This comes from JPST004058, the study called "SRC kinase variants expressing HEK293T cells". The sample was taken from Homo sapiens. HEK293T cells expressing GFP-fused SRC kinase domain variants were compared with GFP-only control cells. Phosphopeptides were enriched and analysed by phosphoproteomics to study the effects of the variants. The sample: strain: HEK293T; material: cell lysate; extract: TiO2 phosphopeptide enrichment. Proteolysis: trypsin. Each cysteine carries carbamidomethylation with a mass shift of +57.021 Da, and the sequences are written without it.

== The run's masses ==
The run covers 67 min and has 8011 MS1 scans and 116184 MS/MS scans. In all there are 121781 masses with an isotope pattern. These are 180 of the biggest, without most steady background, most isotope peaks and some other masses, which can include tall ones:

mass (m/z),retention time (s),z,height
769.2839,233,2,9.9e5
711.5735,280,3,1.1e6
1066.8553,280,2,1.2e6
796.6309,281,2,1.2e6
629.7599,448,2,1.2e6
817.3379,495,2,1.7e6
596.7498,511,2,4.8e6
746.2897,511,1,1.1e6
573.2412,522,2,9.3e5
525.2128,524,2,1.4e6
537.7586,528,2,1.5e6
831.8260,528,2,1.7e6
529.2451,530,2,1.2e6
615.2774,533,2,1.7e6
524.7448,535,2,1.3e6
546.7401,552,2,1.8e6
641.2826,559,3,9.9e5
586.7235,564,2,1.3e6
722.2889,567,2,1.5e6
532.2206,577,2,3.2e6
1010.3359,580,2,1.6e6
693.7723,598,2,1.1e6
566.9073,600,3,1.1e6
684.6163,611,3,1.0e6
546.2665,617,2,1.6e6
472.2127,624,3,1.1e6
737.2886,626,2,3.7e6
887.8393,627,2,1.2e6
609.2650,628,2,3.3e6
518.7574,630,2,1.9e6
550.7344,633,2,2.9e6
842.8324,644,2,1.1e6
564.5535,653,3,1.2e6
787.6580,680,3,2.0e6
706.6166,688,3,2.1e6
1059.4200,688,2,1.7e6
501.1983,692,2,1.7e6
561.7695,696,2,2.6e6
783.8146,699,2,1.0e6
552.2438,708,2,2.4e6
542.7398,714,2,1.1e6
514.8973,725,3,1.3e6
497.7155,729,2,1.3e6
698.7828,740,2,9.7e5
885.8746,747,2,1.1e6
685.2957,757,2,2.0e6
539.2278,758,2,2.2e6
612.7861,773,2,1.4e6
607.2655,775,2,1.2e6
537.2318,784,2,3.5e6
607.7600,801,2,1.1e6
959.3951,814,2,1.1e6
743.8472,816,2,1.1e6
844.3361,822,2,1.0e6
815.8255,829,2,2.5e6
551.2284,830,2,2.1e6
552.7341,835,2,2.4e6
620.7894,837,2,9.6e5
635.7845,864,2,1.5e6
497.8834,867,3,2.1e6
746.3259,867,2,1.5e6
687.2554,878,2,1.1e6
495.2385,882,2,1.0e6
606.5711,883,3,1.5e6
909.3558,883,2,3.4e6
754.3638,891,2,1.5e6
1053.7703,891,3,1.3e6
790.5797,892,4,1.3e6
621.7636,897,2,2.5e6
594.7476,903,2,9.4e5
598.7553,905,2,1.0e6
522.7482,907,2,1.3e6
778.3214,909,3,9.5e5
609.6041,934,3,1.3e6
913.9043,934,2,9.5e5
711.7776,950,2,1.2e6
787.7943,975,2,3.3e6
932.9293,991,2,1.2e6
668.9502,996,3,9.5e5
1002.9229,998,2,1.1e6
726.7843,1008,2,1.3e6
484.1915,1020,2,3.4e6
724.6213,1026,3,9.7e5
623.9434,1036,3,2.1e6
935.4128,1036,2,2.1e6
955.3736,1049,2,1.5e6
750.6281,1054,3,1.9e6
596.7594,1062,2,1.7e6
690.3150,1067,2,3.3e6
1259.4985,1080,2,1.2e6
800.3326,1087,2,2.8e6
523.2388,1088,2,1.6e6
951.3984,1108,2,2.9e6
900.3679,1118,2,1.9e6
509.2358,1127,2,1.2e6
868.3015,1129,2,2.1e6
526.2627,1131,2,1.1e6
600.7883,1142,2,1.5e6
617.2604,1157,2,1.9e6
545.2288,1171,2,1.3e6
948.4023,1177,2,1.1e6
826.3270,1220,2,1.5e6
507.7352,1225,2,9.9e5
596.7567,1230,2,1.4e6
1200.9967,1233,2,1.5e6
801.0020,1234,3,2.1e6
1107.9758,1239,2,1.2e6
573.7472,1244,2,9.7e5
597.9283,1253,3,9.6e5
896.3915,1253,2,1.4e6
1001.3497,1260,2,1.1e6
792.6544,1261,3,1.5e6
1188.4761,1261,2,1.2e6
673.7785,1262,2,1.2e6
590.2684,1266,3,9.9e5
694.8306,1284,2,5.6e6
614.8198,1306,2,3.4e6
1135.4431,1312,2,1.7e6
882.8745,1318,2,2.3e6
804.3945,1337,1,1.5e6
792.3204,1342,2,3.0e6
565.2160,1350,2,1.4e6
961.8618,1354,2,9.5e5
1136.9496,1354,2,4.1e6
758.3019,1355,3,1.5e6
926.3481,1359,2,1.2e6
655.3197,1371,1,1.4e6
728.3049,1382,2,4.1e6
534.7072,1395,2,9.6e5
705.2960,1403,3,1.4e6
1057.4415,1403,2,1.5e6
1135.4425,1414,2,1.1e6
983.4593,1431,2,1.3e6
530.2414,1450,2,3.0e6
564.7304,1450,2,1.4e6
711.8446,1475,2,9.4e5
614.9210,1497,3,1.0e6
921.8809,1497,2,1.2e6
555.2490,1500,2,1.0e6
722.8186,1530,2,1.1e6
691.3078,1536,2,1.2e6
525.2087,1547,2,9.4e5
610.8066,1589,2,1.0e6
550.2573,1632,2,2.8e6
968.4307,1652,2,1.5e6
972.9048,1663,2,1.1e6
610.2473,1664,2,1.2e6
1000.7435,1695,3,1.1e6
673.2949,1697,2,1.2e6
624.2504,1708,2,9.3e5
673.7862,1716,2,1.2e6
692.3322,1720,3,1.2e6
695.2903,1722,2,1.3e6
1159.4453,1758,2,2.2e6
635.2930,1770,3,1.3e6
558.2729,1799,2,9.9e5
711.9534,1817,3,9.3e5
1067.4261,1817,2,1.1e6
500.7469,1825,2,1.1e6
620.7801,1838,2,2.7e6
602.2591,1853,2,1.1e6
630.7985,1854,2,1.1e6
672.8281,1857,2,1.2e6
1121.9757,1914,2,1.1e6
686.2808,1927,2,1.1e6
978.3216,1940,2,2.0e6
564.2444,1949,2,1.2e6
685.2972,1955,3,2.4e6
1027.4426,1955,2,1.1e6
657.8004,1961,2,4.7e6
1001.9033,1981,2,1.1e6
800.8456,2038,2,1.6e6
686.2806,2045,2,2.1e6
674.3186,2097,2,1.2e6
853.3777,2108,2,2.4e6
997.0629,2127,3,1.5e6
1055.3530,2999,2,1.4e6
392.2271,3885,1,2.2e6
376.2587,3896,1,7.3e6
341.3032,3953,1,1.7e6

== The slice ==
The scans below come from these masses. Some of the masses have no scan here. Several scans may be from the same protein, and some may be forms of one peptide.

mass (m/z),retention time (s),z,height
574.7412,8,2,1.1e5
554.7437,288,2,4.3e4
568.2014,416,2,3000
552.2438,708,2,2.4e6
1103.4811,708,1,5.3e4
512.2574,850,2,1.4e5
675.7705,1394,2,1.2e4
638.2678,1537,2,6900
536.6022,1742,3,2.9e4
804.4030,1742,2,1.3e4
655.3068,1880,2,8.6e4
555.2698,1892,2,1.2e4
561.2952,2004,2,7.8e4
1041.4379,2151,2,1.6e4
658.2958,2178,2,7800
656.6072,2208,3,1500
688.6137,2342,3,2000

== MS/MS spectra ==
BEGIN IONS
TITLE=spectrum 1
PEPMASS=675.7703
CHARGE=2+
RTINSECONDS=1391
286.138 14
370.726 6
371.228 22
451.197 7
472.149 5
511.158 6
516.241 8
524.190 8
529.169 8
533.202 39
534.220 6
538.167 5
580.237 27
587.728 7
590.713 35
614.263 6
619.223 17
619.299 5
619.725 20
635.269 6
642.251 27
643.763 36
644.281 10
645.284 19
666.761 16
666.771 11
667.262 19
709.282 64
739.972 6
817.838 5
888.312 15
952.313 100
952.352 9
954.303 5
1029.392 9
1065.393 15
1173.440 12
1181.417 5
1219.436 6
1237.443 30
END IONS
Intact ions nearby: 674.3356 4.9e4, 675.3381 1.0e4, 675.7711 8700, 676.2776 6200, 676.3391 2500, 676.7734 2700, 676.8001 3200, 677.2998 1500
Leading candidate: LGDLY[Phospho]EEEM[Oxidation]R, high
Protein: Vimentin (VIM, P08670)
Peak labels: 952.313 y6+, 709.282 y5+, 533.202 y7++, 590.713 y8++, 1237.443 y9+, 580.237 y4+, 642.251 b5+, 619.725 y9++ isotope, 645.284 y5-CH4SO+, 667.262 precursor-NH3++, 619.223 y9++, 666.761 precursor-H2O++, 888.312 y6-CH4SO+, 1065.393 y7+, 286.138 b3+, 1173.440 y9-CH4SO+, 1029.392 b8+, 516.241 y4-CH4SO+, 529.169 int. GDLY[Phospho], 524.190 y7-H2O++, 451.197 y3+, 1219.436 y9-H2O+, 472.149 int. DLY[Phospho]

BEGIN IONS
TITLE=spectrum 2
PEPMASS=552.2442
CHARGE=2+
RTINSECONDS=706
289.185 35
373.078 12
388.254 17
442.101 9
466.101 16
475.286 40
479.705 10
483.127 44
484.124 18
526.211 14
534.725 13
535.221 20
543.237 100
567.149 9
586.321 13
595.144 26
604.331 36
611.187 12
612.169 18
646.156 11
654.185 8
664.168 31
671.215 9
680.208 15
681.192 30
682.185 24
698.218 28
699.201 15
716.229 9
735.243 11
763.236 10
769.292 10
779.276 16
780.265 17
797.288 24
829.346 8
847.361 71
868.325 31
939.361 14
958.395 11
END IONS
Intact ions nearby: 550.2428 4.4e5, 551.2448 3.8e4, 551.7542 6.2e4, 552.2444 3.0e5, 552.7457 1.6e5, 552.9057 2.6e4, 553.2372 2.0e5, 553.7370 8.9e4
Leading candidate: QQY[Phospho]ESVAAK, high
Protein: Vimentin (VIM, P08670)
Peak labels: 543.237 precursor-H2O++, 847.361 y7+, 483.127 b3-NH3+, 475.286 y5+, 604.331 y6+, 289.185 y3+, 868.325 b7-H2O+, 698.218 b5-H2O+, 797.288 b6-H2O+, 612.169 b4-NH3+, 388.254 y4+, 699.201 b5-NH3+, 939.361 b8-H2O+, 586.321 y6-H2O+, 373.078 int. Y[Phospho]E, 611.187 b4-H2O+, 958.395 y8-NH3+, 479.705 y8-NH3++, 716.229 b5+, 829.346 y7-H2O+

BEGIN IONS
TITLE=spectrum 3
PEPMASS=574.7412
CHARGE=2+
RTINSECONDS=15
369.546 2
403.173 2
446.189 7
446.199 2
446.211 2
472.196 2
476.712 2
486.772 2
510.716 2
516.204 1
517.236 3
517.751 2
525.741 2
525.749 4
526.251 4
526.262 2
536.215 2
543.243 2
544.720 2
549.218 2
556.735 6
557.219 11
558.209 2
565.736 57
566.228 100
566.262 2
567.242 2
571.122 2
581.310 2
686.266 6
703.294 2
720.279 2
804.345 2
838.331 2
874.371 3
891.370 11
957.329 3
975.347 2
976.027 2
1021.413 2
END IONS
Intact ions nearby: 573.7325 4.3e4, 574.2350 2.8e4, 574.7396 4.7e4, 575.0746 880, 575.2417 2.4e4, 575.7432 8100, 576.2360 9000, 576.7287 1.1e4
Leading candidate: QESTEY[Phospho]RR, high
Protein: Vimentin (VIM, P08670)
Peak labels: 566.228 precursor-NH3++, 565.736 precursor-H2O++, 891.370 y6+, 557.219 b5-H2O+, 446.189 b4+, 686.266 y4-NH3+, 526.251 precursor-H3PO4++ isotope, 525.749 precursor-H3PO4++, 957.329 b7-NH3+, 703.294 y4+, 558.209 b5-NH3+, 510.716 y7++, 804.345 y5+

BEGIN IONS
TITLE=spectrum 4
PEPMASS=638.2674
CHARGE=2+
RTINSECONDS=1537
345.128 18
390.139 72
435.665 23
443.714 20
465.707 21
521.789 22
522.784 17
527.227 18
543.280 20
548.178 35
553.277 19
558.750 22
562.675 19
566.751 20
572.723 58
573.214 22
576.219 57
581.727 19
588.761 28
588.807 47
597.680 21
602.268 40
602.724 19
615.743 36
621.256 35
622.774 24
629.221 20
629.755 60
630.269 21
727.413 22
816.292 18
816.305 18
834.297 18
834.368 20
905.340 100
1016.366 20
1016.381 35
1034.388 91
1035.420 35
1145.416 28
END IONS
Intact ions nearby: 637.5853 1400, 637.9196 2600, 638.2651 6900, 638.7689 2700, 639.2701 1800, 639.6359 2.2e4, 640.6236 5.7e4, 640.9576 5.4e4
Leading candidate: LQEAEEWY[Phospho]K, high
Protein: Vimentin (VIM, P08670) (or a close relative)
Peak labels: 905.340 y6+, 1034.388 y7+, 390.139 y2+, 629.755 precursor-NH3++, 572.723 y8-H2O++, 576.219 y3+, 1016.381 y7-H2O+, 1145.416 y8-NH3+, 573.214 y8-NH3++, 581.727 y8++, 834.297 y5+, 816.292 y5-H2O+

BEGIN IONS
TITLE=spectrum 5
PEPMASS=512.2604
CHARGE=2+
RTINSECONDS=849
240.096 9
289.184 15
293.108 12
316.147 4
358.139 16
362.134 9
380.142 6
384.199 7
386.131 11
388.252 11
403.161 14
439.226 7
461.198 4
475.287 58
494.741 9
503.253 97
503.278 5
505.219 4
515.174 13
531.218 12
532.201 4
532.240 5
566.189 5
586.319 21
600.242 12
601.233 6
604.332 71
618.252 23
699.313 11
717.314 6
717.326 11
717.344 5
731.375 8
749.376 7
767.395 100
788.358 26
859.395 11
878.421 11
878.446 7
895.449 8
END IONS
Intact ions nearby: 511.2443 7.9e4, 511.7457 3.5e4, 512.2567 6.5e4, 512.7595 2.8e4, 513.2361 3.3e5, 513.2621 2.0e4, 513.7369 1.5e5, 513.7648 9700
Against scan 2, the neutral mass is about 79.97 Da lighter. The peaks in common include scan 2's y3+, y4+, y5+ and y6+. Moved by the same mass: that scan's y7+ to 767.395.
Leading candidate: QQYESVAAK, high
Protein: Vimentin (VIM, P08670)
Peak labels: 767.395 y7+, 503.253 precursor-H2O++, 604.332 y6+, 475.287 y5+, 788.358 b7-H2O+, 618.252 b5-H2O+, 586.319 y6-H2O+, 289.184 y3+, 403.161 b3-NH3+, 531.218 b4-H2O+, 717.326 b6-H2O+, 859.395 b8-H2O+, 388.252 y4+, 878.421 y8-NH3+, 240.096 b2-NH3+, 362.134 int. YES-H2O, 895.449 y8+, 384.199 y7++, 439.226 y8-H2O++, 749.376 y7-H2O+, 380.142 int. YES, 532.201 b4-NH3+, 316.147 int. ESV

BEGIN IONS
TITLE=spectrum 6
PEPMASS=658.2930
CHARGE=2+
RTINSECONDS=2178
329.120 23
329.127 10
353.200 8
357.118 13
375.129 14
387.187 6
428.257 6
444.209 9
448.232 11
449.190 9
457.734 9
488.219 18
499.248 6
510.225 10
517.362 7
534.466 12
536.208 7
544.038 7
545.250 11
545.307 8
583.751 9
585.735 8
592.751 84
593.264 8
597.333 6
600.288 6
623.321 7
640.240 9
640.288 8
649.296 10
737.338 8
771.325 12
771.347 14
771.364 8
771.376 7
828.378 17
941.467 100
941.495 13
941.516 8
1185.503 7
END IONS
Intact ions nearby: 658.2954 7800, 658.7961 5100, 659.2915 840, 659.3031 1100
Leading candidate: none found

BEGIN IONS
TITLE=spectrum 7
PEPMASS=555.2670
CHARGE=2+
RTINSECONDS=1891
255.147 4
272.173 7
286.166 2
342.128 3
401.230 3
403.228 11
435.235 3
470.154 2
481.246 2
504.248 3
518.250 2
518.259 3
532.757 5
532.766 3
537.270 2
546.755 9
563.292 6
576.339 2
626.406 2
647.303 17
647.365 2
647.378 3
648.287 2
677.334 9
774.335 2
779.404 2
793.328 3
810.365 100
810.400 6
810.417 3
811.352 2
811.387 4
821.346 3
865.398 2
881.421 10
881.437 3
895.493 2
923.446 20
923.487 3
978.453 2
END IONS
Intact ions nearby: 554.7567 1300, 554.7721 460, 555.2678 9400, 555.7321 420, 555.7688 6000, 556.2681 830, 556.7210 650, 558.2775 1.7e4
Leading candidate: WIYEDVER, high
Protein: Calumenin (CALU, O43852)
Peak labels: 810.365 y6+, 923.446 y7+, 647.303 y5+, 403.228 y3+, 546.755 precursor-NH3++, 272.173 a2+, 435.235 a3+, 518.259 y4+, 793.328 y6-NH3+

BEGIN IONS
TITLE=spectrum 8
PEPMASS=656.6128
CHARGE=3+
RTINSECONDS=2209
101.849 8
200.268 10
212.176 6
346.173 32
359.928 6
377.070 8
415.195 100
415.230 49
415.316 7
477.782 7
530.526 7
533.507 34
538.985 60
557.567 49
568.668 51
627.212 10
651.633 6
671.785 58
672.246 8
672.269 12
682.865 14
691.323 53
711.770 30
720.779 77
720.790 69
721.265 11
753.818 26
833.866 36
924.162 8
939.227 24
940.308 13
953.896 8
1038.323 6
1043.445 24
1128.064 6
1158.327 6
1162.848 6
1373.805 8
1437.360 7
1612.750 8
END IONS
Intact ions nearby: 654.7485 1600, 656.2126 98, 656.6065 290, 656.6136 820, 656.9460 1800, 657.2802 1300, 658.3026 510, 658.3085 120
Leading candidate: DWILPSDY[Phospho]DHAEAEAR, medium or DWILPS[Phospho]DYDHAEAEAR, very low
Protein: Calumenin (CALU, O43852)
Peak labels for the first candidate: 415.195 b3+, 720.779 y12++, 833.866 y14++, 711.770 y12-H2O++, 672.246 y11++

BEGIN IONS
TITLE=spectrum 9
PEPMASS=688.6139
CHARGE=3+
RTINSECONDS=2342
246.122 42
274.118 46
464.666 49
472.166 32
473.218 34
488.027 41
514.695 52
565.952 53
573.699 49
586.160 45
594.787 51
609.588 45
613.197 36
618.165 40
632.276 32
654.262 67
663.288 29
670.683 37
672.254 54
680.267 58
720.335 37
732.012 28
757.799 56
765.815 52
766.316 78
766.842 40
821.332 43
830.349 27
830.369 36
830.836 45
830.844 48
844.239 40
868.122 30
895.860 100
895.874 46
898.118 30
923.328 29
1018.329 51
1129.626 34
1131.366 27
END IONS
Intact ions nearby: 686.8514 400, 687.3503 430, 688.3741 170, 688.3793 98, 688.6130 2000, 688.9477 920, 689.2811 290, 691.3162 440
Leading candidate: SWMEGLTLQDY[Phospho]SEHCK, fairly high
Protein: 26S proteasome non-ATPase regulatory subunit 14 (PSMD14, O00487)
Peak labels: 895.860 y14++, 766.316 y12++ isotope, 672.254 y10-NH3++, 765.815 y12++, 1018.329 y7+, 573.699 y8++, 830.844 y13++ isotope, 274.118 b2+, 821.332 y13-H2O++, 246.122 a2+, 830.349 y13++

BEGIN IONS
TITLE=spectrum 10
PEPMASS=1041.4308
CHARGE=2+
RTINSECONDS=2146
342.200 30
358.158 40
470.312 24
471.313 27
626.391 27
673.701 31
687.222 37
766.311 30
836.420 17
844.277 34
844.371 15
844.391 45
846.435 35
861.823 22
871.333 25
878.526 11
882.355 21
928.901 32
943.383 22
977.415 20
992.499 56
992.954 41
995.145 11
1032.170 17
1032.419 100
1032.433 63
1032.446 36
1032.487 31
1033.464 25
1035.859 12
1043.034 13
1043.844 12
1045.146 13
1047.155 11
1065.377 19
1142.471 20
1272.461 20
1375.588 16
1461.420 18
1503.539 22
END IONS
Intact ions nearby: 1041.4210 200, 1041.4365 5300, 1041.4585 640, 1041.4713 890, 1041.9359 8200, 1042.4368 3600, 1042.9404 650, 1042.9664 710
Leading candidate: EVIKPY[Phospho]DWTYTTDY[Phospho]K, very low or EVIKPY[Phospho]DWTY[Phospho]TTDYK, very low or EVIKPY[Phospho]DWTYTT[Phospho]DYK, very low or EVIKPYDWTY[Phospho]TTDY[Phospho]K, very low
Protein: TIP41-like protein (TIPRL, O75663), if the peptide is right
Peak labels for the first candidate: 1032.419 precursor-H2O++, 342.200 b3+, 861.823 y12-H2O++, 1272.461 y9+, 1375.588 b10+

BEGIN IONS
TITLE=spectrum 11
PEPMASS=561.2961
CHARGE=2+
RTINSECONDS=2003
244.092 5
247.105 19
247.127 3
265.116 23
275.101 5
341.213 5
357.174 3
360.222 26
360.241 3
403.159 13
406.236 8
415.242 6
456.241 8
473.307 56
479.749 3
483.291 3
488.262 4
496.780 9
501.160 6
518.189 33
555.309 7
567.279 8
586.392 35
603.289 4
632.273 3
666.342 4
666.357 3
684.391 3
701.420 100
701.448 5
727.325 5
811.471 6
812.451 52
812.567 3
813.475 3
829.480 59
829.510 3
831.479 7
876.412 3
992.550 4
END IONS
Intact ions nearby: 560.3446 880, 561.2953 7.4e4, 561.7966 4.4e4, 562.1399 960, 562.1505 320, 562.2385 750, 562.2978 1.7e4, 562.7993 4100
Leading candidate: EYQDLLNVK, high
Protein: Vimentin (VIM, P08670) (or a close relative)
Peak labels: 701.420 y6+, 829.480 y7+, 473.307 y4+, 812.451 y7-NH3+, 586.392 y5+, 518.189 b4-H2O+, 360.222 y3+, 265.116 a2+, 403.159 b3-H2O+, 496.780 y8++, 406.236 y7-H2O++, 811.471 y7-H2O+, 415.242 y7++, 244.092 int. QD, 275.101 b2-H2O+, 992.550 y8+, 488.262 y8-NH3++, 684.391 y6-NH3+, 357.174 int. QDL, 876.412 b7+

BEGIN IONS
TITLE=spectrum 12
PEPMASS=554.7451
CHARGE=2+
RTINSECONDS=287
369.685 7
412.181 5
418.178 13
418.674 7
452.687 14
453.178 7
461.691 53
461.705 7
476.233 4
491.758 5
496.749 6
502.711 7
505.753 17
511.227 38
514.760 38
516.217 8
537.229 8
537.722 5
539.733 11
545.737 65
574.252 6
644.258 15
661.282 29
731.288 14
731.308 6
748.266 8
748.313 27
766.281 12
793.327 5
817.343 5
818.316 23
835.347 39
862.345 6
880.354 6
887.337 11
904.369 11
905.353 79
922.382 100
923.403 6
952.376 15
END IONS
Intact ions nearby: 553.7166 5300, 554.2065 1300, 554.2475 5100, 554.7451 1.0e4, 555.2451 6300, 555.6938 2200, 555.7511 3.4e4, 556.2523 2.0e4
Leading candidate: SVSSSSY[Phospho]RR, high
Protein: Vimentin (VIM, P08670)
Peak labels: 922.382 y7+, 905.353 y7-NH3+, 545.737 precursor-H2O++, 461.691 y7++, 835.347 y6+, 511.227 y8++, 661.282 y4+, 748.313 y5+, 818.316 y6-NH3+, 505.753 precursor-H3PO4++, 644.258 y4-NH3+, 731.288 y5-NH3+, 452.687 y7-H2O++, 418.178 y6++, 904.369 y7-H2O+, 502.711 y8-NH3++, 453.178 y7-NH3++, 574.252 y3+, 817.343 y6-H2O+

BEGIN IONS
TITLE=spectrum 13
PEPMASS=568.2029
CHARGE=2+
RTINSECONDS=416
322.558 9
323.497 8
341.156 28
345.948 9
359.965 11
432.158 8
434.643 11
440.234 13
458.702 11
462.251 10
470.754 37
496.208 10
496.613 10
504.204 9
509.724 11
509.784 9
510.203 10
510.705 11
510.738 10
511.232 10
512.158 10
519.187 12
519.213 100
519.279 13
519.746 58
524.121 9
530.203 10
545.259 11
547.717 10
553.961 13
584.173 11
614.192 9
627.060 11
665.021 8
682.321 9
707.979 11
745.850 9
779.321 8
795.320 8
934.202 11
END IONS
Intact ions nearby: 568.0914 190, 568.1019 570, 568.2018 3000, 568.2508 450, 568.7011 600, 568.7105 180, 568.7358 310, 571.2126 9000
Leading candidate: LY[Phospho]S[Phospho]GDHQR, high
Protein: Pleckstrin homology domain-containing family A member 7 (PLEKHA7, Q6IQ23)
Peak labels: 519.213 precursor-H3PO4++, 341.156 y6-H3PO4++, 440.234 y3+, 524.121 b3+, 432.158 b7-H3PO4++

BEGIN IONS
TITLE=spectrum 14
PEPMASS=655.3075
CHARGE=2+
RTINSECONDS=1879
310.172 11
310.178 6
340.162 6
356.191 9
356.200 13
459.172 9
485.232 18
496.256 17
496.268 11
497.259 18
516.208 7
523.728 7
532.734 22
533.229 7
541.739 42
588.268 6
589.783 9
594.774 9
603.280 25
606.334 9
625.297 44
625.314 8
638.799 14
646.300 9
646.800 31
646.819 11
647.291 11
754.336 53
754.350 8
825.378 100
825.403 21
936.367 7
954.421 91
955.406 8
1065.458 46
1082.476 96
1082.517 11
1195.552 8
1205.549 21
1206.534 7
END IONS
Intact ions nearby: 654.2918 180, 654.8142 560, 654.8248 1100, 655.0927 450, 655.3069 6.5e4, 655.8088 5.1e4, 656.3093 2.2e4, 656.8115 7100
Leading candidate: NLQEAEEWYK, high
Protein: Vimentin (VIM, P08670) (or a close relative)
Peak labels: 825.378 y6+, 1082.476 y8+, 954.421 y7+, 754.336 y5+, 1065.458 y8-NH3+, 625.297 y4+, 541.739 y8++, 646.800 precursor-NH3++, 532.734 y8-H2O++, 485.232 b4+, 496.256 y3+, 646.300 precursor-H2O++, 356.191 b3+, 459.172 int. EAEE, 589.783 y9-NH3++, 1195.552 y9+, 516.208 int. AEEW, 533.229 y8-NH3++, 310.178 y2+

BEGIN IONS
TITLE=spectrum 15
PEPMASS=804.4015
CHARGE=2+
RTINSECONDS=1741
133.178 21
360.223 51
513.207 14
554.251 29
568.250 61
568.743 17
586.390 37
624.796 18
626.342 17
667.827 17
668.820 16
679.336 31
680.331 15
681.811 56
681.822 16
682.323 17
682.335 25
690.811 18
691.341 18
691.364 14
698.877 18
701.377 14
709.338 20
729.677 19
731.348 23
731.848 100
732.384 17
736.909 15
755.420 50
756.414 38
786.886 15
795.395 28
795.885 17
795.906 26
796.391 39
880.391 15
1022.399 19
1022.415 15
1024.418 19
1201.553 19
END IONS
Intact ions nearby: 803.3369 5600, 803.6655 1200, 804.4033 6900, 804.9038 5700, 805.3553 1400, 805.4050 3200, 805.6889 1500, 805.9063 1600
Leading candidate: HLREY[Phospho]QDLLNVK, high
Protein: Vimentin (VIM, P08670) (or a close relative)
Peak labels: 568.250 b8++, 681.811 b10++, 360.223 y3+, 755.420 precursor-H3PO4++, 586.390 y5+, 679.336 y10++, 795.395 precursor-H2O++, 731.348 b11++, 1201.553 y9+, 624.796 b9++, 795.885 precursor-NH3++, 1022.415 b7+

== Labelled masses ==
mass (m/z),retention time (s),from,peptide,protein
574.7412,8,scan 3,QESTEY[Phospho]RR,VIM
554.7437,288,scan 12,SVSSSSY[Phospho]RR,VIM
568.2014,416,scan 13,LY[Phospho]S[Phospho]GDHQR,PLEKHA7
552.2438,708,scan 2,QQY[Phospho]ESVAAK,VIM
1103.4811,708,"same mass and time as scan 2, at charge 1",QQY[Phospho]ESVAAK,VIM
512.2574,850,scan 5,QQYESVAAK,VIM
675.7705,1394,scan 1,LGDLY[Phospho]EEEM[Oxidation]R,VIM
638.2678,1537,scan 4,LQEAEEWY[Phospho]K,VIM (or a close relative)
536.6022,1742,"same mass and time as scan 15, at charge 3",HLREY[Phospho]QDLLNVK,VIM (or a close relative)
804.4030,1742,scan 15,HLREY[Phospho]QDLLNVK,VIM (or a close relative)
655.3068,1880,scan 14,NLQEAEEWYK,VIM (or a close relative)
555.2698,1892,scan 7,WIYEDVER,CALU
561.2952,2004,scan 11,EYQDLLNVK,VIM (or a close relative)
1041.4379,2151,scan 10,EVIKPY[Phospho]DWTYTTDY[Phospho]K (only a guess),"TIPRL, if the peptide is right"
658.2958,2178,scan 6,unknown,-
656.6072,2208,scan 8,DWILPSDY[Phospho]DHAEAEAR (site uncertain),CALU
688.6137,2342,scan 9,SWMEGLTLQDY[Phospho]SEHCK,PSMD14

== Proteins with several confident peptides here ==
- Scans 1, 2, 3, 4, 5, 11, 12, 14 and 15: 8 peptides of Vimentin (VIM, P08670). These scans cover residues 5-13, 146-155, 274-292, 314-321 and 379-390 of its 466 residues. 4 of the peptides could also come from a close relative.
- Scans 7 and 8: 2 peptides of Calumenin (CALU, O43852). These scans cover residues 104-111 and 256-271 of its 315 residues.